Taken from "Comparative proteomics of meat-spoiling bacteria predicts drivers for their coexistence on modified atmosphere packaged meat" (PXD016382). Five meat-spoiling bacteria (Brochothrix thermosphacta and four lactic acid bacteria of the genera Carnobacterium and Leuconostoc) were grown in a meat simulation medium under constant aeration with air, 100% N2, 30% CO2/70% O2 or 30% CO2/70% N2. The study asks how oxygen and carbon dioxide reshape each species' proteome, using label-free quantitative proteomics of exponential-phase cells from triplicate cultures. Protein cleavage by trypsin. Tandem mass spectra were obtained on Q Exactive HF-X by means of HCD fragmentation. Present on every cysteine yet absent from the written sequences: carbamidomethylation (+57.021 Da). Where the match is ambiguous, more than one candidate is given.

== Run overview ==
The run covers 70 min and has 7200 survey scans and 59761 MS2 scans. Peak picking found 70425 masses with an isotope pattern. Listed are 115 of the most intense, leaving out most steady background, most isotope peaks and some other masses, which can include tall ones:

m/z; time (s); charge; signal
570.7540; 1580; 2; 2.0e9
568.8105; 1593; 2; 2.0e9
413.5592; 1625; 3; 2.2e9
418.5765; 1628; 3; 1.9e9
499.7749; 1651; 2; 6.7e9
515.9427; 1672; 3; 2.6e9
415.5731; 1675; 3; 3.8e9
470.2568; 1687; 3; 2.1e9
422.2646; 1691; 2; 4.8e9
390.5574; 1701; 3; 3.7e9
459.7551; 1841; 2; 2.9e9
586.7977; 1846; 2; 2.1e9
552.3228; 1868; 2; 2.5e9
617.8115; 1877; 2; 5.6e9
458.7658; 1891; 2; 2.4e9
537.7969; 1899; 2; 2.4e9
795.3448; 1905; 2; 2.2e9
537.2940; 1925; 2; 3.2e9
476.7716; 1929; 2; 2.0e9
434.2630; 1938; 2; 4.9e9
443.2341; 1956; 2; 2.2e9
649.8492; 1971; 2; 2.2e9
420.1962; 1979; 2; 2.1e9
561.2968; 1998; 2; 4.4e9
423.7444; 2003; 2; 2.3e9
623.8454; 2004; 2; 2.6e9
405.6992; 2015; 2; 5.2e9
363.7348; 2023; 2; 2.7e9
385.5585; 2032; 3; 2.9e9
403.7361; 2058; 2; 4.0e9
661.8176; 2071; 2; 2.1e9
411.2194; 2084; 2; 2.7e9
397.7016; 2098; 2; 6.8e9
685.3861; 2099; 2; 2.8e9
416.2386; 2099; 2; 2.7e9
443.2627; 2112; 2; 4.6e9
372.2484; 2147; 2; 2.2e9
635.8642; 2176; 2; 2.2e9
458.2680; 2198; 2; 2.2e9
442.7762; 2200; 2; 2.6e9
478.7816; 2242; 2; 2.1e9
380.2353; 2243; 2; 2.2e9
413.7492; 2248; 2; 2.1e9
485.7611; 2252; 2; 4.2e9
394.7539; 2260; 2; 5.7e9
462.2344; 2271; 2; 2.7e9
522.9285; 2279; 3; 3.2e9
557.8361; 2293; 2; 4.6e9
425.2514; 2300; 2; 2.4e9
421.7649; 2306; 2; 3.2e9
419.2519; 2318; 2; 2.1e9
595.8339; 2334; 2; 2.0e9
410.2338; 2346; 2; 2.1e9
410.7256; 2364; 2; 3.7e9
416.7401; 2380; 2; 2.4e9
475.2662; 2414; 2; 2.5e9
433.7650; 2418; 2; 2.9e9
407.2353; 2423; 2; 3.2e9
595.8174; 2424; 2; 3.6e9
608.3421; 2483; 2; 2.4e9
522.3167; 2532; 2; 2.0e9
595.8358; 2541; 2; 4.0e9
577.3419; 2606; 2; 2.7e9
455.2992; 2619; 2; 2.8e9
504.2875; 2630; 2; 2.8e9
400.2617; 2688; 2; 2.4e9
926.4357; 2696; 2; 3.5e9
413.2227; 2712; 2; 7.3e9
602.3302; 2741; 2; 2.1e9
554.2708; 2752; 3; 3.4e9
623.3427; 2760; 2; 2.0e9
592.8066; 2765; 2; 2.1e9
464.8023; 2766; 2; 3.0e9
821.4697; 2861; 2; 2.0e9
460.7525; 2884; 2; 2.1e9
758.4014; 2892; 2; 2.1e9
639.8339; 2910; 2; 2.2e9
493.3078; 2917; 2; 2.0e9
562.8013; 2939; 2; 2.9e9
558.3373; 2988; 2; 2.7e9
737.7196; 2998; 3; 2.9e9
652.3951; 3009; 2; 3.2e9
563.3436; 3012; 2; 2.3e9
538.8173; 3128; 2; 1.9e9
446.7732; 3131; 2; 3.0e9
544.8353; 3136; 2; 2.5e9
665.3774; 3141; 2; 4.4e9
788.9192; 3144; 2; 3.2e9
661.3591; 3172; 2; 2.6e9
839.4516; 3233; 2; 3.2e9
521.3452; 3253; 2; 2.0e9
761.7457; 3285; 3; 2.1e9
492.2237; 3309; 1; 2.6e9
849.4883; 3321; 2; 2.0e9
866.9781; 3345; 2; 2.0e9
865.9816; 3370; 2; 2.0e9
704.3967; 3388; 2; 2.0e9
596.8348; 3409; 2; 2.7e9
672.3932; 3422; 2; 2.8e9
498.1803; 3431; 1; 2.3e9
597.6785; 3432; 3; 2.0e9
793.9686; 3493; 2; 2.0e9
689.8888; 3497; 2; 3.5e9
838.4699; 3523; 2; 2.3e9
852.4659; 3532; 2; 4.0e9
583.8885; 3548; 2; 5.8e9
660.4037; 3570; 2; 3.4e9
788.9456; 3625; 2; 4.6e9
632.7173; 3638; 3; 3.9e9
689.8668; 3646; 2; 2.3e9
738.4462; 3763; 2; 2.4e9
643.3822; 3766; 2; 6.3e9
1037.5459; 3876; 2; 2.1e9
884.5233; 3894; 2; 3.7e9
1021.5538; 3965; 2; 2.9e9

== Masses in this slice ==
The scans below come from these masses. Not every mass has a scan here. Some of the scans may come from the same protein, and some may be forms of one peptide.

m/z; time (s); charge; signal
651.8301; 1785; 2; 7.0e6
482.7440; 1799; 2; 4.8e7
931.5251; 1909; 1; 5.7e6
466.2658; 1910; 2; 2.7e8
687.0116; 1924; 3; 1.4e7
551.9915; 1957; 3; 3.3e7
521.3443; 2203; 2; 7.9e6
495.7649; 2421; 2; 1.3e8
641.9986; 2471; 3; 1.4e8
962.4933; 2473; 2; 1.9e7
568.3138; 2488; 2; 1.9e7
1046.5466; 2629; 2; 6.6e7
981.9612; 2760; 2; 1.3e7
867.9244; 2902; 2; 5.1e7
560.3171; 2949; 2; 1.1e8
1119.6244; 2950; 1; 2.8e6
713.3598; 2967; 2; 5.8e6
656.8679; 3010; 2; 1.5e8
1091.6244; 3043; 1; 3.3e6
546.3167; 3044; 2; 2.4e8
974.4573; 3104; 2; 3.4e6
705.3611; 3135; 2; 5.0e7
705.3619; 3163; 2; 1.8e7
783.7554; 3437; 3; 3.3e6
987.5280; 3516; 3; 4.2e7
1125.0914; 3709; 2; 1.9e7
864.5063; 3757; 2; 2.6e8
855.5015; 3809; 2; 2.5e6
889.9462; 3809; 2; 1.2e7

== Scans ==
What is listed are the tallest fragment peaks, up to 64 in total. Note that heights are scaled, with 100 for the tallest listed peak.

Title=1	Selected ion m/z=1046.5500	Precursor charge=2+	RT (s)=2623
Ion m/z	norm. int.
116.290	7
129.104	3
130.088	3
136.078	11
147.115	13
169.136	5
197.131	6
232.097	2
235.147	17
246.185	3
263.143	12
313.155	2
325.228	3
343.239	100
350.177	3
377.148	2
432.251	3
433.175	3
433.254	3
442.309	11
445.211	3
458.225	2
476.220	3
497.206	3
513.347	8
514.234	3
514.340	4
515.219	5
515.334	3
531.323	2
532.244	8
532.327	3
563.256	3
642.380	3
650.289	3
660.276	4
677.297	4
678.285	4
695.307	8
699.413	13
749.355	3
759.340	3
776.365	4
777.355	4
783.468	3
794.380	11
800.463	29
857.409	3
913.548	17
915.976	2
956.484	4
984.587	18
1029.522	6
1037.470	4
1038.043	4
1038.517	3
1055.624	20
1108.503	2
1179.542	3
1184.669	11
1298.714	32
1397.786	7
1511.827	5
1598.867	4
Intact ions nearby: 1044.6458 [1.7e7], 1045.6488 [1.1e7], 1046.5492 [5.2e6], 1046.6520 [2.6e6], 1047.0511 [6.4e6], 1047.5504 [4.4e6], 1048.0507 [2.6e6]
Plausible peptides:
  VYSGSSNVNEAAITGEAVPVK, probability 0.99
Source protein: Probable cadmium-transporting ATPase (CNY62_07140, A0A1D2KXA6)
Fragment matches: 129.104 y1-H2O, 130.088 y1-NH3, 136.078 Y immonium, 147.115 y1, 169.136 VP-CO internal, 197.131 VP internal, 232.097 SGS internal, 235.147 a2, 246.185 y2, 263.143 b2, 325.228 y3-H2O, 343.239 y3, 350.177 b3, 442.309 y4, 476.220 b5-H2O, 513.347 y5, 563.256 b6-H2O, 677.297 b7-H2O, 678.285 b7-NH3, 695.307 b7, 699.413 y7, 776.365 b8-H2O, 777.355 b8-NH3, 794.380 b8, 800.463 y8, 913.548 y9, 984.587 y10, 1037.470 b10, 1055.624 y11, 1108.503 b11, 1179.542 b12, 1184.669 y12, 1298.714 y13, 1397.786 y14, 1511.827 y15, 1598.867 y16

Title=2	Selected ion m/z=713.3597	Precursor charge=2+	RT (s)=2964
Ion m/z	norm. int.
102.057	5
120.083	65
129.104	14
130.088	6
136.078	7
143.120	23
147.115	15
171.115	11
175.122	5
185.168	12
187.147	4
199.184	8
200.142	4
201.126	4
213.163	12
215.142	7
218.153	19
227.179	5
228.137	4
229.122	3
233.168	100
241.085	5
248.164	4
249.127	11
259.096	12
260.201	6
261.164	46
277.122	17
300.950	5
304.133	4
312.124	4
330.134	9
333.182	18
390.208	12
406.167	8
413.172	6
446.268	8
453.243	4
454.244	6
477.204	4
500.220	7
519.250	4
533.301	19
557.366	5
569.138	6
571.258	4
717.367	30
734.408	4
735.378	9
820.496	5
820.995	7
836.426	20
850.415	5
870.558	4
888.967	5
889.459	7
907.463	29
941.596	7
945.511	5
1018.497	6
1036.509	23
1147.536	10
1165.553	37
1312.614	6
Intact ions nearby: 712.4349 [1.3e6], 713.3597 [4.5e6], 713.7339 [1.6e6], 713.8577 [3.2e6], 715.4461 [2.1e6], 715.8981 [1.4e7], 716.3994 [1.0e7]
Plausible peptides:
  LFEEATW[Oxidation]SIDAK, probability 0.90
Source protein: Probable cadmium-transporting ATPase (CNY62_07140, A0A1D2KXA6)
Fragment matches: 102.057 E immonium, 120.083 F immonium, 129.104 y1-H2O, 130.088 y1-NH3, 147.115 y1, 200.142 y2-H2O, 201.126 y2-NH3, 218.153 y2, 229.122 ID internal, 233.168 a2, 241.085 EE-H2O internal, 249.127 FE-CO internal, 259.096 EE internal, 261.164 b2, 277.122 FE internal, 304.133 TW[Oxidation] internal, 312.124 EEA-H2O internal, 330.134 EEA internal, 333.182 y3, 390.208 b3, 406.167 FEE internal, 446.268 y4, 477.204 FEEA internal, 519.250 b4, 533.301 y5, 717.367 y6-H2O, 735.378 y6, 836.426 y7, 889.459 y8-H2O, 907.463 y8, 1018.497 y9-H2O, 1036.509 y9, 1147.536 y10-H2O, 1165.553 y10, 1312.614 y11

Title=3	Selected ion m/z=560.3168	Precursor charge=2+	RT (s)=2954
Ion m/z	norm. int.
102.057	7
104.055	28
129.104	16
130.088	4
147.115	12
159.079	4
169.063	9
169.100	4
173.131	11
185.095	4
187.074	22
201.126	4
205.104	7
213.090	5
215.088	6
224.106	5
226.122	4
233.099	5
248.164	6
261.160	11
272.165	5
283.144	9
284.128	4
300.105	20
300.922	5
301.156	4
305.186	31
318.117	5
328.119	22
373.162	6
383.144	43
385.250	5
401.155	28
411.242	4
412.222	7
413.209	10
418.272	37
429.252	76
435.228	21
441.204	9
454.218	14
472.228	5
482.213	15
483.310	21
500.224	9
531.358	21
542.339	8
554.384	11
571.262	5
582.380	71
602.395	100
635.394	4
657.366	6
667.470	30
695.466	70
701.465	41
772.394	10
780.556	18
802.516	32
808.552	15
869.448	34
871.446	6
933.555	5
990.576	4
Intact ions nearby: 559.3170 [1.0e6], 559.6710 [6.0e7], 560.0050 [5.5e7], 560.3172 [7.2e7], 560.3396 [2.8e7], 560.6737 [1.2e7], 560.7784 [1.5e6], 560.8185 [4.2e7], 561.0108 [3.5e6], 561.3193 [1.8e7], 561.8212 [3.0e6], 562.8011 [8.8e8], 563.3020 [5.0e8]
Plausible peptides:
  EGMTVAILGTK, probability 0.99
Source protein: Probable cadmium-transporting ATPase (CNY62_07140, A0A1D2KXA6)
Fragment matches: 102.057 a1, 104.055 M immonium, 129.104 y1-H2O, 130.088 y1-NH3, 147.115 y1, 159.079 a2, 169.063 b2-H2O, 187.074 b2, 248.164 y2, 272.165 TVA internal, 300.105 b3-H2O, 305.186 y3, 318.117 b3, 385.250 TVAI internal, 401.155 b4-H2O, 418.272 y4, 500.224 b5-H2O, 531.358 y5, 571.262 b6-H2O, 602.395 y6, 701.465 y7, 802.516 y8, 933.555 y9, 990.576 y10

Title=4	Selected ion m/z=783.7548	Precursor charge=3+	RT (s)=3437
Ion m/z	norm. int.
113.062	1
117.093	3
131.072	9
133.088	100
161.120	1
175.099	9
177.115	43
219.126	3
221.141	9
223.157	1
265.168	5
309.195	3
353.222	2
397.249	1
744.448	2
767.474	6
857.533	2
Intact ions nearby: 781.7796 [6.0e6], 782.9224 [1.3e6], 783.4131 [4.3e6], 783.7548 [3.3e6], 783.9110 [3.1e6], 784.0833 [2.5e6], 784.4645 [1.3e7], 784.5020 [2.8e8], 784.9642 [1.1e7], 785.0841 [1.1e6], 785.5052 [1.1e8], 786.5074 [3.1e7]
Plausible peptides: unknown

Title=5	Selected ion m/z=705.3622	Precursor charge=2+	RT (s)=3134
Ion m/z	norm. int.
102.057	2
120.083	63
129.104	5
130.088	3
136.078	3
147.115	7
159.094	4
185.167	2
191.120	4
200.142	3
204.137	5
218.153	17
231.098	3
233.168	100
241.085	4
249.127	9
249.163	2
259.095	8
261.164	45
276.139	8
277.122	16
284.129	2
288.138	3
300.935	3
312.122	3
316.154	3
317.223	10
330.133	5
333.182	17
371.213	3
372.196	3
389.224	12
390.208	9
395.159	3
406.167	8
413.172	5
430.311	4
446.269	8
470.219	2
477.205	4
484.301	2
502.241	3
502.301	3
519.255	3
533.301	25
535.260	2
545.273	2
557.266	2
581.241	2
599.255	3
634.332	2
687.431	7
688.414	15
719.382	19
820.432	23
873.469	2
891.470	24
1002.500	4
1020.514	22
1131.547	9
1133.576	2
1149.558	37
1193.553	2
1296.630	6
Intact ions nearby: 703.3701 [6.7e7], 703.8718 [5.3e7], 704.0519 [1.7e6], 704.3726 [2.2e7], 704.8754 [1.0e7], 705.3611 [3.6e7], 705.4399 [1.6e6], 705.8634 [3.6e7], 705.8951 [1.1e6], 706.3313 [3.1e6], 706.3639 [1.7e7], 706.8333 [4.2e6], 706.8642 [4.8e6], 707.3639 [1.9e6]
Compared with scan 2, this peptide measures about 15.99 Da lighter. Recurring here: that scan's b2, b3, b4, y1, y2, y3, y4 and y5. Moved by the same mass: that scan's y6 to 719.382, y7 to 820.432, y8 to 891.470, y9 to 1020.514, y10 to 1149.558.
Plausible peptides:
  LFEEATWSIDAK, probability 0.99
Source protein: Probable cadmium-transporting ATPase (CNY62_07140, A0A1D2KXA6)
Fragment matches: 102.057 E immonium, 120.083 F immonium, 129.104 y1-H2O, 130.088 y1-NH3, 147.115 y1, 159.094 W immonium, 200.142 y2-H2O, 218.153 y2, 233.168 a2, 241.085 EE-H2O internal, 249.127 FE-CO internal, 259.095 EE internal, 261.164 b2, 277.122 FE internal, 288.138 TW internal, 312.122 EEA-H2O internal, 316.154 y3-NH3, 330.133 EEA internal, 333.182 y3, 372.196 b3-H2O, 390.208 b3, 406.167 FEE internal, 446.269 y4, 477.205 FEEA internal, 502.241 WSID internal, 519.255 b4, 533.301 y5, 719.382 y6, 820.432 y7, 891.470 y8, 1002.500 y9-H2O, 1020.514 y9, 1131.547 y10-H2O, 1149.558 y10, 1296.630 y11

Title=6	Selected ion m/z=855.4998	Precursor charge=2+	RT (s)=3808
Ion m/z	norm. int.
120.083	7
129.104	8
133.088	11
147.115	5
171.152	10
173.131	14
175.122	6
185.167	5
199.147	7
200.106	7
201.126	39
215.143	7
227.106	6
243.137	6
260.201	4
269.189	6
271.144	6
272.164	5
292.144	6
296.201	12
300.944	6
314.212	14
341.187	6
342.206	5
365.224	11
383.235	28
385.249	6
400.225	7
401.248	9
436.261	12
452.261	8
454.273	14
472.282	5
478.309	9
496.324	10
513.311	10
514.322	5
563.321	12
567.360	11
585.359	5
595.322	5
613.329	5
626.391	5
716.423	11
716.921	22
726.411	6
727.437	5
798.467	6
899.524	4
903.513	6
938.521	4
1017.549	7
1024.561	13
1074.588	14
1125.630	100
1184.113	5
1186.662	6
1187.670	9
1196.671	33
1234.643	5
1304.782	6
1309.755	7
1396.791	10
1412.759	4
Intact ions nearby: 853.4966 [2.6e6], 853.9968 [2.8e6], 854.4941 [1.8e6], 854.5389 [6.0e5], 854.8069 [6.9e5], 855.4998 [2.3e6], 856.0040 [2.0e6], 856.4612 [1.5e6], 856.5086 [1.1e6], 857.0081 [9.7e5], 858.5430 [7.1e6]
Plausible peptides:
  SLLSLAPETATLIVD[Dehydrated]GK, probability 0.85
Source protein: Probable cadmium-transporting ATPase (CNY62_07140, A0A1D2KXA6)
Fragment matches: 129.104 y1-H2O, 147.115 y1, 173.131 a2, 201.126 b2, 215.143 TL internal, 227.106 PE internal, 272.164 SLA internal, 296.201 b3-H2O, 314.212 b3, 383.235 b4-H2O, 385.249 LSLA internal, 400.225 y4, 401.248 b4, 496.324 b5-H2O, 513.311 y5, 563.321 y11^2, 567.360 b6-H2O, 613.329 PETATL internal, 626.391 y6, 727.437 y7, 899.524 y9, 1125.630 y11, 1196.671 y12, 1309.755 y13, 1396.791 y14

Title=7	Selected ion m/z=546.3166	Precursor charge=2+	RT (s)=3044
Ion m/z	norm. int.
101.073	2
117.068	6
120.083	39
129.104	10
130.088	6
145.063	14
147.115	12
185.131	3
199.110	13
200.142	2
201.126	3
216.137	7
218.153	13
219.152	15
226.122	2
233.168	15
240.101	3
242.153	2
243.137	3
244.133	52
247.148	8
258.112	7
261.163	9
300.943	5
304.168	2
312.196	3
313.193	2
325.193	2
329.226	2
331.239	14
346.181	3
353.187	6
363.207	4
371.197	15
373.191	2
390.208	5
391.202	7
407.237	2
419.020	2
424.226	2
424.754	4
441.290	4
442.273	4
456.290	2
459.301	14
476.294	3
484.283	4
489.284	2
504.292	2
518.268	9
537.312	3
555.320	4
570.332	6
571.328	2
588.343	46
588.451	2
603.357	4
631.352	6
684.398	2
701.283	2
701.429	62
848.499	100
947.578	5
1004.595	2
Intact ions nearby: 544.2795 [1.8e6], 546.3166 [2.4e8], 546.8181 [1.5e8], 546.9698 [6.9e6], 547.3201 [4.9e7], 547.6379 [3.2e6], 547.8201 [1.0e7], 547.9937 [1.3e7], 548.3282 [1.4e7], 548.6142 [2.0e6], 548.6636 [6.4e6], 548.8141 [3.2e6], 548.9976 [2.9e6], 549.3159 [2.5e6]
Plausible peptides:
  SGVFLEQLAK, probability 0.99
Source protein: Probable cadmium-transporting ATPase (CNY62_07140, A0A1D2KXA6)
Fragment matches: 101.073 Q immonium, 117.068 a2, 120.083 F immonium, 129.104 y1-H2O, 130.088 y1-NH3, 145.063 b2, 147.115 y1, 185.131 LA internal, 200.142 y2-H2O, 201.126 y2-NH3, 216.137 a3, 218.153 y2, 219.152 VF-CO internal, 226.122 b3-H2O, 233.168 FL-CO internal, 240.101 EQ-H2O internal, 242.153 QL internal, 243.137 LE internal, 244.133 b3, 247.148 VF internal, 258.112 EQ internal, 261.163 FL internal, 304.168 GVF internal, 313.193 QLA internal, 331.239 y3, 353.187 LEQ-H2O internal, 363.207 a4, 371.197 LEQ internal, 373.191 b4-H2O, 390.208 FLE internal, 391.202 b4, 424.754 y7^2, 441.290 y4-H2O, 442.273 y4-NH3, 459.301 y4, 476.294 a5, 484.283 LEQL internal, 504.292 b5, 518.268 FLEQ internal, 537.312 prec-H2O^2, 570.332 y5-H2O, 588.343 y5, 684.398 y6-NH3, 701.429 y6, 848.499 y7, 947.578 y8, 1004.595 y9

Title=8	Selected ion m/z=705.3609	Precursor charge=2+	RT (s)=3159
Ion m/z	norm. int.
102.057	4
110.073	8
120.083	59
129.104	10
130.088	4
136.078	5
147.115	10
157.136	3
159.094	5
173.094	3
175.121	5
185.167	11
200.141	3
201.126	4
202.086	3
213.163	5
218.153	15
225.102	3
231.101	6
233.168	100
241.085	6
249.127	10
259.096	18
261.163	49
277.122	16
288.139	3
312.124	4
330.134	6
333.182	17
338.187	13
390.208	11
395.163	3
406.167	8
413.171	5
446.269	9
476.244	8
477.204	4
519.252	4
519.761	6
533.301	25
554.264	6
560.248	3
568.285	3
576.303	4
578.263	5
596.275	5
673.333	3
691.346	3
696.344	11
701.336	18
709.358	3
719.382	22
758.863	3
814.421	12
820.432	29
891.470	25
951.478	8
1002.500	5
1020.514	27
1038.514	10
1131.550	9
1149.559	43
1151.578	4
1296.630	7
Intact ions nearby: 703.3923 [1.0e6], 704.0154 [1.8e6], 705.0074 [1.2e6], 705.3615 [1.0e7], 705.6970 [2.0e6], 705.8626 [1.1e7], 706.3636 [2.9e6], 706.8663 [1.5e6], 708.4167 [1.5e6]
The same precursor as scan 5 and at about the same time. Recurring here: scan 5's y4, y5, y6, y7, y8, y9, y10 and y11.
Plausible peptides:
  LFEEATWSIDAK, probability 0.99
Source protein: Probable cadmium-transporting ATPase (CNY62_07140, A0A1D2KXA6)
Fragment matches: 102.057 E immonium, 120.083 F immonium, 129.104 y1-H2O, 130.088 y1-NH3, 147.115 y1, 159.094 W immonium, 173.094 AT internal, 200.141 y2-H2O, 201.126 y2-NH3, 218.153 y2, 231.101 EE-CO internal, 233.168 a2, 241.085 EE-H2O internal, 249.127 FE-CO internal, 259.096 EE internal, 261.163 b2, 277.122 FE internal, 288.139 TW internal, 312.124 EEA-H2O internal, 330.134 EEA internal, 333.182 y3, 390.208 b3, 406.167 FEE internal, 446.269 y4, 477.204 FEEA internal, 519.252 b4, 533.301 y5, 673.333 b6-H2O, 691.346 b6, 719.382 y6, 820.432 y7, 891.470 y8, 1002.500 y9-H2O, 1020.514 y9, 1131.550 y10-H2O, 1149.559 y10, 1296.630 y11

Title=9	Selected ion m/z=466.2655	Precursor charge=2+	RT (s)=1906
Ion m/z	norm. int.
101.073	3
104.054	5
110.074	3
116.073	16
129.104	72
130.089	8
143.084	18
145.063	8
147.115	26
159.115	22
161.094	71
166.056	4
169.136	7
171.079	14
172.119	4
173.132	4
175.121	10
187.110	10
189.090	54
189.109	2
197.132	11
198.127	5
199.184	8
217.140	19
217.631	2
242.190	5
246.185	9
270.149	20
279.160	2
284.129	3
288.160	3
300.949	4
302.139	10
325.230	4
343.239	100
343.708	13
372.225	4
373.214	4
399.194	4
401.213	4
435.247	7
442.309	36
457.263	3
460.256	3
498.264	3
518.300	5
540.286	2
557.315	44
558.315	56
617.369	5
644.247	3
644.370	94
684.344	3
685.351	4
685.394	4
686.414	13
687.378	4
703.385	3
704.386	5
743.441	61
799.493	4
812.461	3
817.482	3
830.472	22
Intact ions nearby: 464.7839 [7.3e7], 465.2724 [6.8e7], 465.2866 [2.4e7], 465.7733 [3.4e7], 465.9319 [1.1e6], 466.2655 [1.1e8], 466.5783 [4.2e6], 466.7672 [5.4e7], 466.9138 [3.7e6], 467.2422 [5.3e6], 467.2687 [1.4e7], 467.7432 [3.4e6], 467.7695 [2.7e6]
Plausible peptides:
  TSVSDVPVK, probability 0.99
Source protein: Alanine--tRNA ligase (alaS, A0A1D2KAI1)
Fragment matches: 129.104 y1-H2O, 130.089 y1-NH3, 147.115 y1, 159.115 SV-CO internal, 161.094 a2, 169.136 VP-CO internal, 171.079 b2-H2O, 187.110 SV internal, 189.090 b2, 197.132 VP internal, 246.185 y2, 270.149 b3-H2O, 284.129 VSD-H2O internal, 288.160 b3, 302.139 VSD internal, 325.230 y3-H2O, 343.239 y3, 372.225 y7^2, 399.194 SDVP internal, 442.309 y4, 457.263 prec-H2O^2, 644.370 y6, 743.441 y7, 812.461 y8-H2O, 830.472 y8

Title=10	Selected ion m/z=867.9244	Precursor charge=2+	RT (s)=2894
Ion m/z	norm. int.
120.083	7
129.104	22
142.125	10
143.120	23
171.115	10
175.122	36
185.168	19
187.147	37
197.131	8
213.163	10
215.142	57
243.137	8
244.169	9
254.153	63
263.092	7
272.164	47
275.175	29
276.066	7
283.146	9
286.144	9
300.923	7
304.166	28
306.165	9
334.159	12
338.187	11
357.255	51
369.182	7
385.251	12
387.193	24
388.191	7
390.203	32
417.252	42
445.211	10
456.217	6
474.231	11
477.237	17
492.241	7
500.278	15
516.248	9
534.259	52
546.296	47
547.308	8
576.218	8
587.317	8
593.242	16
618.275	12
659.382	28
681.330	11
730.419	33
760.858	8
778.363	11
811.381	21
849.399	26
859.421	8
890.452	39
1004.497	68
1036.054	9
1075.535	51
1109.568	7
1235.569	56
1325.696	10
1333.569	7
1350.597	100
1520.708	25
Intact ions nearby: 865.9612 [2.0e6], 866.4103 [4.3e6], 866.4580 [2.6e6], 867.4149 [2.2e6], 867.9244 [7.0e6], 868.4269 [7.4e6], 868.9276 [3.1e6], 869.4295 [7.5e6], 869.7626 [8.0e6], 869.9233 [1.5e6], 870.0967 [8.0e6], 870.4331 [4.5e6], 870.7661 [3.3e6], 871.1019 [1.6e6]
Plausible peptides:
  ITGIDCANCALELER, probability 0.99
Source protein: Probable cadmium-transporting ATPase (CNY62_07140, A0A1D2KXA6)
Fragment matches: 143.120 GI-CO internal, 171.115 GI internal, 175.122 y1, 187.147 a2, 197.131 b2-H2O, 215.142 b2, 243.137 LE internal, 244.169 a3, 254.153 b3-H2O, 272.164 b3, 276.066 DC internal, 286.144 GID internal, 304.166 y2, 357.255 a4, 385.251 b4, 387.193 TGID internal, 417.252 y3, 500.278 b5, 546.296 y4, 659.382 y5, 730.419 y6, 760.858 y13^2, 811.381 y14^2, 890.452 y7, 1004.497 y8, 1075.535 y9, 1235.569 y10, 1333.569 y11-NH3, 1350.597 y11, 1520.708 y13

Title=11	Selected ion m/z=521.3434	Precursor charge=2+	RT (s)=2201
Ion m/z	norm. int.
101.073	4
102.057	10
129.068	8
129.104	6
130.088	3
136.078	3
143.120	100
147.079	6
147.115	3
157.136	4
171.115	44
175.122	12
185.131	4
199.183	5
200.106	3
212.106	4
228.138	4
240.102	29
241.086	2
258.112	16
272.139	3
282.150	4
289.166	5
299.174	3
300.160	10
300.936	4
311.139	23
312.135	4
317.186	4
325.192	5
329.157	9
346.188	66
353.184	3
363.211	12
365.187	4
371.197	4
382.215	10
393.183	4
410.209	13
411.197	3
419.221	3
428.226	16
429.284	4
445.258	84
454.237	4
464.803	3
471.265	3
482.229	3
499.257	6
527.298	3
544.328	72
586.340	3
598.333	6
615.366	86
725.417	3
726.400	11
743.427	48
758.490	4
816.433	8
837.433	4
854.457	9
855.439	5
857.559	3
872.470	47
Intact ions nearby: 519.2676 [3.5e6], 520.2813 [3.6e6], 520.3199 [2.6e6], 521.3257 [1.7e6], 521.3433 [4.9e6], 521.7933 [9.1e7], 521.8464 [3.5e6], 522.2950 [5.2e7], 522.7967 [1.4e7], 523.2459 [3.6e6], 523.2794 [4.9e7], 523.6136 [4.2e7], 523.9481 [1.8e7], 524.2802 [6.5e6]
Plausible peptides:
  LAVGDKVIVK, probability 0.90
Source protein: Probable cadmium-transporting ATPase (CNY62_07140, A0A1D2KXA6)
Fragment matches: 129.104 y1-H2O, 130.088 y1-NH3, 147.115 y1, 157.136 a2, 185.131 b2, 429.284 y8^2, 464.803 y9^2, 758.490 y7, 857.559 y8
Likely interfering peptide: GIEQAVVGNR/2 at m/z 521.79, with 171.115 b2, 175.122 y1, 289.166 y2, 300.160 b3, 346.188 y3, 445.258 y4, 499.257 b5, 544.328 y5, 598.333 b6, 615.366 y6, 743.427 y7, 872.470 y8

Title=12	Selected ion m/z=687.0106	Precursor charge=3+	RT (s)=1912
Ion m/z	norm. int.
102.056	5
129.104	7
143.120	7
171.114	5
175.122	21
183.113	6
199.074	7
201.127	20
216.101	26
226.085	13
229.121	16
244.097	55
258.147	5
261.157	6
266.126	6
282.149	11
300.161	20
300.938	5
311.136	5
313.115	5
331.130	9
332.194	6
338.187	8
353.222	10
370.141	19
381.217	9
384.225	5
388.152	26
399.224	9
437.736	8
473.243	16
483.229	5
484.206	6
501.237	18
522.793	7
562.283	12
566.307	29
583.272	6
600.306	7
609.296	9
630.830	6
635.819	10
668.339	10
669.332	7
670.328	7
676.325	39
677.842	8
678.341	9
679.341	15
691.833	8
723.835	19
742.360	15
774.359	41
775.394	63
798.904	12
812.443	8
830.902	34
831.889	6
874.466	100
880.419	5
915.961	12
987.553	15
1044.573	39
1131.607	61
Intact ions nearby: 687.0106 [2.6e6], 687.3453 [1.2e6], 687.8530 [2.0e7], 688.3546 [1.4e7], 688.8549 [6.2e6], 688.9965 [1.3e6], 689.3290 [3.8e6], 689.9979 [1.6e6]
Plausible peptides:
  EVAVITGGN[Deamidated]GGGRPDM[Oxidation]AQAGGK, probability 0.85
Source protein: Alanine--tRNA ligase (alaS, A0A1D2KAI1)
Fragment matches: 102.056 a1, 129.104 y1-H2O, 201.127 a2, 216.101 TGG internal, 229.121 b2, 261.157 y3, 282.149 b3-H2O, 300.161 b3, 331.130 TGGN[Deamidated] internal, 332.194 y4, 381.217 b4-H2O, 399.224 b4, 609.296 y13^2, 678.341 y7, 691.833 y16-CH4SO^2, 723.835 y16^2, 742.360 y17-CH4SO^2, 774.359 y17^2, 798.904 y18-CH4SO^2, 830.902 y18^2, 880.419 y19^2, 915.961 y20^2

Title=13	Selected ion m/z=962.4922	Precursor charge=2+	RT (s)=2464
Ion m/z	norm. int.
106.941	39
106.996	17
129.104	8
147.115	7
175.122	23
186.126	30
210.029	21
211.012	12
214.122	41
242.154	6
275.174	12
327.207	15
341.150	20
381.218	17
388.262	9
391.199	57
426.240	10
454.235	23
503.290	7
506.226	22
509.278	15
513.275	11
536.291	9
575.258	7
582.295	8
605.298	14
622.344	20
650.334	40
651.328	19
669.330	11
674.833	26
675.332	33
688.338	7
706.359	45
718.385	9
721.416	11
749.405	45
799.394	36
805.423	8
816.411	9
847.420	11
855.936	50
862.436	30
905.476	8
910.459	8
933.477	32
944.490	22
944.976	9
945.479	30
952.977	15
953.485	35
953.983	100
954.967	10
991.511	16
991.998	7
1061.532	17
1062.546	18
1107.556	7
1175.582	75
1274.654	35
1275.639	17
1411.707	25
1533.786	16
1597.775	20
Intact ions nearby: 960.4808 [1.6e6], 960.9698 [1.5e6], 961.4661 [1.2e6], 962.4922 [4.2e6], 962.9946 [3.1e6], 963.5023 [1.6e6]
Plausible peptides:
  NVLGEHVNQAGSLVDSER, probability 0.99
Source protein: Alanine--tRNA ligase (alaS, A0A1D2KAI1)
Fragment matches: 175.122 y1, 186.126 a2, 214.122 b2, 327.207 b3, 391.199 y3, 506.226 y4, 513.275 b5, 605.298 y5, 622.344 a6, 650.334 b6, 706.359 y13^2, 718.385 y6, 749.405 b7, 799.394 y15^2, 805.423 y7, 847.420 y16-NH3^2, 855.936 y16^2, 862.436 y8, 905.476 y17^2, 933.477 y9, 953.485 prec-H2O^2, 953.983 prec-NH3^2, 991.511 b9, 1061.532 y10, 1062.546 b10, 1175.582 y11, 1274.654 y12, 1411.707 y13, 1533.786 b15, 1597.775 y15

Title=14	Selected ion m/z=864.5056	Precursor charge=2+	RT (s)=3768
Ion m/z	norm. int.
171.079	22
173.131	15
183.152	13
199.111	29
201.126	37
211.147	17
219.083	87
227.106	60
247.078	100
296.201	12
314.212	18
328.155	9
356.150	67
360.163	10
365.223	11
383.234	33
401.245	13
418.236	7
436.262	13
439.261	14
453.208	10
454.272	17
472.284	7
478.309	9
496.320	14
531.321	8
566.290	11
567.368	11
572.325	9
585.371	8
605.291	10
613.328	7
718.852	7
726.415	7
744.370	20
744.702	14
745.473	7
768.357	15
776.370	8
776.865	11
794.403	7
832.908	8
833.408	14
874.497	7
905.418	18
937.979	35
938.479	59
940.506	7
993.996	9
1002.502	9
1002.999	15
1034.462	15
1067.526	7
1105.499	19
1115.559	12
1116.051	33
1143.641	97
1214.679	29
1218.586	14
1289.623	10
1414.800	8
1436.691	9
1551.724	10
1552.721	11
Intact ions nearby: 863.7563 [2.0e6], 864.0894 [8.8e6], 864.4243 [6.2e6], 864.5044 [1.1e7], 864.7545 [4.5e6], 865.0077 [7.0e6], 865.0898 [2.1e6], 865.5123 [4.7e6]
Relative to scan 6, the neutral mass is about 18.01 Da heavier. Shared peaks include that scan's b2, b3 and b4. Shifted by that mass, divided by the ion's charge: scan 6's y4 to 418.236, y5 to 531.321, y11 to 1143.641, y11^2 to 572.325, y12 to 1214.679.
Plausible peptides:
  SLLSLAPETATLIVDGK, probability 0.90
Source protein: Probable cadmium-transporting ATPase (CNY62_07140, A0A1D2KXA6)
Fragment matches: 173.131 a2, 201.126 b2, 296.201 b3-H2O, 314.212 b3, 328.155 PET internal, 383.234 b4-H2O, 401.245 b4, 418.236 y4, 496.320 b5-H2O, 531.321 y5, 572.325 y11^2, 585.371 b6, 613.328 PETATL internal, 1143.641 y11, 1214.679 y12, 1414.800 y14
Likely interfering peptide: DMLPEEPIIDFALAEHYNQMGR/3 at m/z 863.76, with 247.078 b2, 360.163 b3, 605.291 y5, 768.357 y6, 905.418 y7, 1034.462 y8, 1105.499 y9, 1218.586 y10, 1289.623 y11, 1436.691 y12, 1551.724 y13

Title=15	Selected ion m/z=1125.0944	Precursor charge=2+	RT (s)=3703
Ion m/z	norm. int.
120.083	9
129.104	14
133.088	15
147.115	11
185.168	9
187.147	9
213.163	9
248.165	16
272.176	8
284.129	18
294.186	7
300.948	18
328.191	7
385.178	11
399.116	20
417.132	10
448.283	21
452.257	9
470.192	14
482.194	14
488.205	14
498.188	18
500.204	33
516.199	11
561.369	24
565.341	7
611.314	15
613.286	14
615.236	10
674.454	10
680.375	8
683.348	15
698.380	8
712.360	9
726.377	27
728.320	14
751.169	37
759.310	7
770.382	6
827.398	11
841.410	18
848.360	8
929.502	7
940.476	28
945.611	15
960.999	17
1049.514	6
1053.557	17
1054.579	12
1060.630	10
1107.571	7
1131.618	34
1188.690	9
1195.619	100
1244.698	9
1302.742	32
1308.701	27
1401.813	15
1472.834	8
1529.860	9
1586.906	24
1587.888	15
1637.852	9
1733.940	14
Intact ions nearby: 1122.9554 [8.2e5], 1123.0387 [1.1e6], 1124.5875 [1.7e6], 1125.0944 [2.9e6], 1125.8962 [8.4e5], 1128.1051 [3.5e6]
Plausible peptides:
  EGDDVFGGAVNQDGTLILSITK, probability 0.90
Source protein: Probable cadmium-transporting ATPase (CNY62_07140, A0A1D2KXA6)
Fragment matches: 120.083 F immonium, 129.104 y1-H2O, 147.115 y1, 248.165 y2, 399.116 b4-H2O, 417.132 b4, 448.283 y4, 488.205 a5, 498.188 b5-H2O, 516.199 b5, 561.369 y5, 674.454 y6, 759.310 b8-H2O, 848.360 b9, 945.611 y9, 1060.630 y10, 1188.690 y11, 1302.742 y12, 1401.813 y13, 1472.834 y14, 1529.860 y15, 1586.906 y16, 1733.940 y17

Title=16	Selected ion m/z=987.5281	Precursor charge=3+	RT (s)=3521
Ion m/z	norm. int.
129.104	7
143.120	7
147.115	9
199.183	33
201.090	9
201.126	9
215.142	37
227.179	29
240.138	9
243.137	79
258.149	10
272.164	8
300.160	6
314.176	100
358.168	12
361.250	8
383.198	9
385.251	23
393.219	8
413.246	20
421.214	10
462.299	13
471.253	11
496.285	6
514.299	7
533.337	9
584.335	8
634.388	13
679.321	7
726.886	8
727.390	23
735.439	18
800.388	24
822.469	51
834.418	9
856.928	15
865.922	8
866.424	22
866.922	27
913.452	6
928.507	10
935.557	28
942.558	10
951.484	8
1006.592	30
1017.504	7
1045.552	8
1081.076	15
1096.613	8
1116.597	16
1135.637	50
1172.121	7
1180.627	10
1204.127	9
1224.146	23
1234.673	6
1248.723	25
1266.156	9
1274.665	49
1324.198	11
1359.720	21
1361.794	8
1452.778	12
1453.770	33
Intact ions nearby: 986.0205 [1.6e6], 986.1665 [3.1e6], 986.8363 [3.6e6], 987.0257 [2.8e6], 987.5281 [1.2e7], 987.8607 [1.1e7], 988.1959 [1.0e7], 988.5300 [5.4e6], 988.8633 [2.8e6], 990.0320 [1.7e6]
Plausible peptides:
  IEAVTSQAAYAHDNQLIEALSTTATTLK, probability 0.99
Source protein: Alanine--tRNA ligase (alaS, A0A1D2KAI1)
Fragment matches: 129.104 y1-H2O, 147.115 y1, 199.183 LI-CO internal, 201.090 EA internal, 201.126 VT internal, 215.142 a2, 227.179 LI internal, 243.137 b2, 272.164 AVT internal, 300.160 EAV internal, 314.176 b3, 361.250 y3, 385.251 a4, 413.246 b4, 462.299 y4, 496.285 b5-H2O, 514.299 b5, 533.337 y5, 634.388 y6, 735.439 y7, 800.388 b15^2, 822.469 y8, 856.928 b16^2, 928.507 y17^2, 935.557 y9, 1006.592 y10, 1017.504 b10-NH3, 1045.552 y19^2, 1081.076 y20^2, 1116.597 y21^2, 1135.637 y11, 1172.121 y22-NH3^2, 1180.627 y22^2, 1224.146 y23^2, 1248.723 y12, 1266.156 y24-NH3^2, 1274.665 y24^2, 1324.198 y25^2, 1359.720 y26^2

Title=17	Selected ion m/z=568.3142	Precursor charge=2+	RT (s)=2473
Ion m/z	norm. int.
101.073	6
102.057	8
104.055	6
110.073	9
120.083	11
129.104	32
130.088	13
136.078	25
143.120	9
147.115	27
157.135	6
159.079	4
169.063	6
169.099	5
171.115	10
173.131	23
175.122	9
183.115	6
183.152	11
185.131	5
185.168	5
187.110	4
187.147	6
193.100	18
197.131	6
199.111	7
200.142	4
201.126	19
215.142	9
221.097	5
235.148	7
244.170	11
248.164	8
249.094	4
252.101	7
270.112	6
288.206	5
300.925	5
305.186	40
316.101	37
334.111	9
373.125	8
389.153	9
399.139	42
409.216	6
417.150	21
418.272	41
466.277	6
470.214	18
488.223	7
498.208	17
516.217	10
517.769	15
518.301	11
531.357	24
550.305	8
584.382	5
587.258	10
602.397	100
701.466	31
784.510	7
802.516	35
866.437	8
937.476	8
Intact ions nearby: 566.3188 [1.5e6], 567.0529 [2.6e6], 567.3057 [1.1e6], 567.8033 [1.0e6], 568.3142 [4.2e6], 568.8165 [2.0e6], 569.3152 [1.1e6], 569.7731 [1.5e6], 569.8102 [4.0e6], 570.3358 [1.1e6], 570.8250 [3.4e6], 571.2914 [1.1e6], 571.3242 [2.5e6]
Compared with scan 3, this peptide measures about 15.99 Da heavier. The peaks in common include scan 3's y1, y2, y3, y4, y5, y6, y7 and y8. Shifted by that mass: that scan's b3 to 334.111.
Plausible peptides:
  EGM[Oxidation]TVAILGTK, probability 0.99
Source protein: Probable cadmium-transporting ATPase (CNY62_07140, A0A1D2KXA6)
Fragment matches: 102.057 a1, 104.055 M immonium, 129.104 y1-H2O, 130.088 y1-NH3, 143.120 VA-CO internal, 147.115 y1, 157.135 AI-CO internal, 159.079 a2, 169.063 b2-H2O, 171.115 VA internal, 173.131 TV-CO internal, 183.115 TV-H2O internal, 185.131 AI internal, 201.126 TV internal, 221.097 M[Oxidation]T-CO internal, 248.164 y2, 249.094 M[Oxidation]T internal, 270.112 b3-CH4SO, 305.186 y3, 316.101 b3-H2O, 334.111 b3, 417.150 b4-H2O, 418.272 y4, 466.277 y9-H2O^2, 516.217 b5-H2O, 531.357 y5, 584.382 y6-H2O, 587.258 b6-H2O, 602.397 y6, 701.466 y7, 784.510 y8-H2O, 802.516 y8

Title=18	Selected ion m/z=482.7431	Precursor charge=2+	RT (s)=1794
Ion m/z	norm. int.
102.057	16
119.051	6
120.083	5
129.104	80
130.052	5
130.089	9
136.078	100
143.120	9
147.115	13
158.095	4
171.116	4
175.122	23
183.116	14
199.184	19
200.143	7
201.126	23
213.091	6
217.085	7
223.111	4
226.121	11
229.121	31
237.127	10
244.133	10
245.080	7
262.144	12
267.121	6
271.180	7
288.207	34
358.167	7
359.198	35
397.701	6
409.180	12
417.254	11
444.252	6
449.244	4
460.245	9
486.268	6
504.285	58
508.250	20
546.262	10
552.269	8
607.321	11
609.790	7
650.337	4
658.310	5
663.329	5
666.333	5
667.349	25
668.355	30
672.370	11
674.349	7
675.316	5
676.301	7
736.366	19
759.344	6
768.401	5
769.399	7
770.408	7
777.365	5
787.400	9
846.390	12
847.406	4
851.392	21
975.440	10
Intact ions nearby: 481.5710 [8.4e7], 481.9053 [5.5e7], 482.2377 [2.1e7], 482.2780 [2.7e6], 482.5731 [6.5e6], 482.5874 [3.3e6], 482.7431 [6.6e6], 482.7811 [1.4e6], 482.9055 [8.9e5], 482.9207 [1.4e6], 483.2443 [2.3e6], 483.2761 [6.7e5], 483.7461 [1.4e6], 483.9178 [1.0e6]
Plausible peptides:
  LDEVVM[Oxidation]DK, probability 0.99
Source protein: Probable cadmium-transporting ATPase (CNY62_07140, A0A1D2KXA6)
Fragment matches: 102.057 E immonium, 129.104 y1-H2O, 130.089 y1-NH3, 147.115 y1, 201.126 a2, 229.121 b2, 244.133 y2-H2O, 262.144 y2, 358.167 b3, 409.180 y3, 444.252 y4-CH4SO, 508.250 y4, 607.321 y5, 672.370 y6-CH4SO, 736.366 y6, 787.400 y7-CH4SO, 851.392 y7
Likely interfering peptide: AKGSSDETYSELR/3 at m/z 481.57, with 175.122 y1, 200.143 b2, 288.207 y2, 417.254 y3, 504.285 y4, 546.262 b6, 667.349 y5, 768.401 y6

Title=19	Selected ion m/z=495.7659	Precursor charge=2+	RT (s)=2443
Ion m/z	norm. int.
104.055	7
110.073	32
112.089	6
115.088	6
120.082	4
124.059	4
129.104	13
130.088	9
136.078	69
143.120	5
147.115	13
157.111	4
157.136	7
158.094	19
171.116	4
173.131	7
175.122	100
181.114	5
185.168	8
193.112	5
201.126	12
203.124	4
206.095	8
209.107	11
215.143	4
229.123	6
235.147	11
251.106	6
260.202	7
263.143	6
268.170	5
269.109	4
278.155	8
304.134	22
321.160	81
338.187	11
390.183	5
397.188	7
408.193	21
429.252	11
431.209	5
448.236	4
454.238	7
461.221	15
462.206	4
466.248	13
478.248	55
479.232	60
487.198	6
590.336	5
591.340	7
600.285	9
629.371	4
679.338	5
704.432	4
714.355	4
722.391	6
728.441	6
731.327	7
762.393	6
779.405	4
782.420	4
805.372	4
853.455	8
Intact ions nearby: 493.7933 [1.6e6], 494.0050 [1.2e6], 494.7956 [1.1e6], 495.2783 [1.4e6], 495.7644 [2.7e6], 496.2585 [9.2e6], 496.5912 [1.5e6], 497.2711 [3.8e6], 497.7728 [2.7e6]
Plausible peptides:
  HAYDLMLK, probability 0.99
Source protein: Probable cadmium-transporting ATPase (CNY62_07140, A0A1D2KXA6)
Fragment matches: 104.055 M immonium, 110.073 H immonium, 129.104 y1-H2O, 130.088 y1-NH3, 136.078 Y immonium, 147.115 y1, 181.114 a2, 209.107 b2, 260.202 y2, 487.198 b4, 600.285 b5, 731.327 b6, 782.420 y6, 853.455 y7

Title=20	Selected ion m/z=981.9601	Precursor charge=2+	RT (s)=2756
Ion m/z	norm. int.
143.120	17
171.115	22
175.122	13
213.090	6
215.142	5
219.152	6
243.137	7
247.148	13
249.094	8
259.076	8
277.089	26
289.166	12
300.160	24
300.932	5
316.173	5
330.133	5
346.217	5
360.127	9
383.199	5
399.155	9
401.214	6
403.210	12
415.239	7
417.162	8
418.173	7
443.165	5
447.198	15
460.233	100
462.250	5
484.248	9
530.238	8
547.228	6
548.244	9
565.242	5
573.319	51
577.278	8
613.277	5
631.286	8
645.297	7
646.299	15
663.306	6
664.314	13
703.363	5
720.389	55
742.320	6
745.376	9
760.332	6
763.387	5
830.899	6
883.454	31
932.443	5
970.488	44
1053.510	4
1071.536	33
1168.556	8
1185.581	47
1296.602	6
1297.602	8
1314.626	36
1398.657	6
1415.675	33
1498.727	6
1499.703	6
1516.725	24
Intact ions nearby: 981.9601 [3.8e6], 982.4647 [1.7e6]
Plausible peptides:
  GLEM[Oxidation]TTENTSYFLGNNR, probability 0.99
Source protein: Probable cadmium-transporting ATPase (CNY62_07140, A0A1D2KXA6)
Fragment matches: 143.120 a2, 171.115 b2, 175.122 y1, 215.142 LE-CO internal, 243.137 LE internal, 249.094 M[Oxidation]T internal, 259.076 EM[Oxidation]-H2O internal, 277.089 EM[Oxidation] internal, 289.166 y2, 300.160 b3, 383.199 b4-CH4SO, 403.210 y3, 447.198 b4, 460.233 y4, 484.248 b5-CH4SO, 530.238 b5-H2O, 548.244 b5, 573.319 y5, 631.286 b6-H2O, 703.363 y6-NH3, 720.389 y6, 760.332 b7-H2O, 883.454 y7, 970.488 y8, 1071.536 y9, 1168.556 y10-NH3, 1185.581 y10, 1297.602 y11-NH3, 1314.626 y11, 1398.657 y12-NH3, 1415.675 y12, 1498.727 y13-H2O, 1499.703 y13-NH3, 1516.725 y13

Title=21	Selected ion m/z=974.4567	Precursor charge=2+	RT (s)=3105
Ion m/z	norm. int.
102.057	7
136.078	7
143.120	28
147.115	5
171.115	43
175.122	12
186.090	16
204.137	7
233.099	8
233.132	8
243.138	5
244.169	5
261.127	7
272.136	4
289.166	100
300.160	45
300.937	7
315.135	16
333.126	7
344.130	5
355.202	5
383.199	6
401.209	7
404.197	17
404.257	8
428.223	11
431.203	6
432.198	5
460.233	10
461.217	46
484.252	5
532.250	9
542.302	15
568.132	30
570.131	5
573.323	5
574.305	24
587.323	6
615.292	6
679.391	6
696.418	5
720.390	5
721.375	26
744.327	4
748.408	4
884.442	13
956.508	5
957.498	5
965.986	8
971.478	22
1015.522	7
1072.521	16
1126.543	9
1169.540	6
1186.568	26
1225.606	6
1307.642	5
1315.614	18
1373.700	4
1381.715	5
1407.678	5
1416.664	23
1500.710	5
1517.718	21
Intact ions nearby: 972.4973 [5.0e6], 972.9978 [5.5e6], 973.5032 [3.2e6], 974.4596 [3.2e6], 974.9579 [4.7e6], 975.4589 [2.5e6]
Plausible peptides:
  GLEMTTEDTSYFLGNNR, probability 0.99
Source protein: Probable cadmium-transporting ATPase (CNY62_07140, A0A1D2KXA6) (or a close relative)
Fragment matches: 102.057 E immonium, 136.078 Y immonium, 143.120 a2, 171.115 b2, 175.122 y1, 233.099 MT internal, 243.138 LE internal, 272.136 y2-NH3, 289.166 y2, 300.160 b3, 431.203 b4, 460.233 y4, 532.250 b5, 573.323 y5, 615.292 b6-H2O, 720.390 y6, 744.327 b7-H2O, 1169.540 y10-NH3, 1186.568 y10, 1315.614 y11, 1416.664 y12, 1517.718 y13

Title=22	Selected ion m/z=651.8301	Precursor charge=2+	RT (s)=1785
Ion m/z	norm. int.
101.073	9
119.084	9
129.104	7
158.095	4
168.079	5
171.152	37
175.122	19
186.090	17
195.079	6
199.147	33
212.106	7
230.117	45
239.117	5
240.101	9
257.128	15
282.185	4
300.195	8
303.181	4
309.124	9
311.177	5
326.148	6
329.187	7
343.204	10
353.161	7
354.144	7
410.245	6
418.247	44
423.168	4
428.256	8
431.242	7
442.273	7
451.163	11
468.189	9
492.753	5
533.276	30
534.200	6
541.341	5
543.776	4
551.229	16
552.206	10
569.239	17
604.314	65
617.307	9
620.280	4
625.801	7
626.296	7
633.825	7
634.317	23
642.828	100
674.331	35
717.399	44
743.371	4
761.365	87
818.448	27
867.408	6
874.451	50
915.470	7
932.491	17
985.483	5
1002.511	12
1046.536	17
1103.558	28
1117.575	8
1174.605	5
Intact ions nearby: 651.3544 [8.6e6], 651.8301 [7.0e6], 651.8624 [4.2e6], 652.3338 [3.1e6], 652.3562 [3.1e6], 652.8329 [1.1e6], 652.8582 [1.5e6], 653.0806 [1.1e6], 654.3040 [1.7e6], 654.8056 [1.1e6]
Plausible peptides:
  QGANNTLADGSVR, probability 0.90
Source protein: Probable cadmium-transporting ATPase (CNY62_07140, A0A1D2KXA6)
Fragment matches: 101.073 a1, 158.095 a2, 168.079 b2-H2O, 175.122 y1, 186.090 b2, 239.117 b3-H2O, 240.101 b3-NH3, 257.128 b3, 311.177 NTL-H2O internal, 329.187 NTL internal, 353.161 b4-H2O, 354.144 b4-NH3, 418.247 y4, 468.189 b5-NH3, 533.276 y5, 569.239 b6-NH3, 604.314 y6, 642.828 prec-H2O^2, 717.399 y7, 818.448 y8, 867.408 b9-H2O, 915.470 y9-NH3, 932.491 y9, 1046.536 y10, 1117.575 y11, 1174.605 y12
Likely interfering peptide: VVTQLSGGEQQR/2 at m/z 651.36, with 199.147 b2, 300.195 b3, 303.181 y2, 428.256 b4, 431.242 y3, 541.341 b5, 617.307 y5, 674.331 y6, 761.365 y7, 874.451 y8, 1002.511 y9, 1103.558 y10

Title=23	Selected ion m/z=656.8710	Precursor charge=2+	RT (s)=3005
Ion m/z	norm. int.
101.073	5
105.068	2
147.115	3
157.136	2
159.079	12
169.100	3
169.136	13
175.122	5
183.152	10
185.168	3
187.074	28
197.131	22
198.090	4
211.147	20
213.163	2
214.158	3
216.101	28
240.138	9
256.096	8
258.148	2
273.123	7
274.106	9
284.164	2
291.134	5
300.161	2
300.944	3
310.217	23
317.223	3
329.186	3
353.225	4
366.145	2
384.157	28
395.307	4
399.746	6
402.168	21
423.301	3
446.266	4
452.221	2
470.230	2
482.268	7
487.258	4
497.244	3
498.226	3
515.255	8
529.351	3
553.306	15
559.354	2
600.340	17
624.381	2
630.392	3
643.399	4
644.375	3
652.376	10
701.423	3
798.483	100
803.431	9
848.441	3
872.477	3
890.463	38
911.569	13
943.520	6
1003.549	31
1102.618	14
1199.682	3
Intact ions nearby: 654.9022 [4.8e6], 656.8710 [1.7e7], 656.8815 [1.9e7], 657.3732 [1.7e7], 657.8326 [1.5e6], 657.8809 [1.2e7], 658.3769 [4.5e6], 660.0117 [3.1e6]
Plausible peptides:
  DASQIPAALEAVK, probability 0.99
Source protein: Alanine--tRNA ligase (alaS, A0A1D2KAI1)
Fragment matches: 101.073 Q immonium, 147.115 y1, 159.079 a2, 169.100 PA internal, 187.074 b2, 198.090 SQ-H2O internal, 216.101 SQ internal, 240.138 PAA internal, 256.096 b3-H2O, 274.106 b3, 300.161 EAV internal, 317.223 y3, 329.186 SQI internal, 353.225 IPAA internal, 384.157 b4-H2O, 399.746 y8^2, 402.168 b4, 446.266 y4, 482.268 PAALE internal, 487.258 a5, 497.244 b5-H2O, 498.226 b5-NH3, 515.255 b5, 553.306 PAALEA internal, 559.354 y5, 630.392 y6, 701.423 y7, 798.483 y8, 911.569 y9
Likely interfering peptide: LPVISCNGALIR/2 at m/z 656.89, with 175.122 y1, 211.147 b2, 310.217 b3, 423.301 b4, 529.351 y5, 643.399 y6, 803.431 y7, 890.463 y8, 1003.549 y9, 1102.618 y10

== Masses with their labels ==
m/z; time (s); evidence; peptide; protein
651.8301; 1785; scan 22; QGANNTLADGSVR; Probable cadmium-transporting ATPase (A0A1D2KXA6)
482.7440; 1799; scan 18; LDEVVM[Oxidation]DK; Probable cadmium-transporting ATPase (A0A1D2KXA6)
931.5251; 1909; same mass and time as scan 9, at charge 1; TSVSDVPVK; alaS
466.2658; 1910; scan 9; TSVSDVPVK; alaS
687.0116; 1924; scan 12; EVAVITGGN[Deamidated]GGGRPDM[Oxidation]AQAGGK; alaS
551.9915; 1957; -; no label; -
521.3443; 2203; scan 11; LAVGDKVIVK; Probable cadmium-transporting ATPase (A0A1D2KXA6)
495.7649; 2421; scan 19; HAYDLMLK; Probable cadmium-transporting ATPase (A0A1D2KXA6)
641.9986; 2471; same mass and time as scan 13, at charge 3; NVLGEHVNQAGSLVDSER; alaS
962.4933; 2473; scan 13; NVLGEHVNQAGSLVDSER; alaS
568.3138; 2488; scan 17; EGM[Oxidation]TVAILGTK; Probable cadmium-transporting ATPase (A0A1D2KXA6)
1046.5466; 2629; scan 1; VYSGSSNVNEAAITGEAVPVK; Probable cadmium-transporting ATPase (A0A1D2KXA6)
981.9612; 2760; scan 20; GLEM[Oxidation]TTENTSYFLGNNR; Probable cadmium-transporting ATPase (A0A1D2KXA6)
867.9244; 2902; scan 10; ITGIDCANCALELER; Probable cadmium-transporting ATPase (A0A1D2KXA6)
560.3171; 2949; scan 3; EGMTVAILGTK; Probable cadmium-transporting ATPase (A0A1D2KXA6)
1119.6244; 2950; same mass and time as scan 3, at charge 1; EGMTVAILGTK; Probable cadmium-transporting ATPase (A0A1D2KXA6)
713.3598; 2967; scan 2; LFEEATW[Oxidation]SIDAK; Probable cadmium-transporting ATPase (A0A1D2KXA6)
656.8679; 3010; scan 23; DASQIPAALEAVK; alaS
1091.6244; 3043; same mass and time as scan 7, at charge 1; SGVFLEQLAK; Probable cadmium-transporting ATPase (A0A1D2KXA6)
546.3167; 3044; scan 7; SGVFLEQLAK; Probable cadmium-transporting ATPase (A0A1D2KXA6)
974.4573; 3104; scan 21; GLEMTTEDTSYFLGNNR; Probable cadmium-transporting ATPase (A0A1D2KXA6) (or a close relative)
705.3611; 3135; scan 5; LFEEATWSIDAK; Probable cadmium-transporting ATPase (A0A1D2KXA6)
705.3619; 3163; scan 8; LFEEATWSIDAK; Probable cadmium-transporting ATPase (A0A1D2KXA6)
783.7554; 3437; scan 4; no label; -
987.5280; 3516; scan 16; IEAVTSQAAYAHDNQLIEALSTTATTLK; alaS
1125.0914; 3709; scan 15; EGDDVFGGAVNQDGTLILSITK; Probable cadmium-transporting ATPase (A0A1D2KXA6)
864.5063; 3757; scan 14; SLLSLAPETATLIVDGK; Probable cadmium-transporting ATPase (A0A1D2KXA6)
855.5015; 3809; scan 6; SLLSLAPETATLIVD[Dehydrated]GK; Probable cadmium-transporting ATPase (A0A1D2KXA6)
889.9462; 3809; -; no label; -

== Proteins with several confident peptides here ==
- Scans 1, 2, 3, 5, 6, 7, 8, 10, 11, 14, 15, 17, 18, 19, 20, 21 and 22: 13 peptides of Probable cadmium-transporting ATPase (CNY62_07140, A0A1D2KXA6). These scans cover residues 6-20, 191-207, 216-225, 236-256, 259-280, 380-397, 448-460 and 466-513 of its 713 residues. 1 of the peptides could also come from a close relative.
- Scans 9, 12, 13, 16 and 23: 5 peptides of Alanine--tRNA ligase (alaS, A0A1D2KAI1). These scans cover residues 582-599, 701-737 and 842-876 of its 881 residues.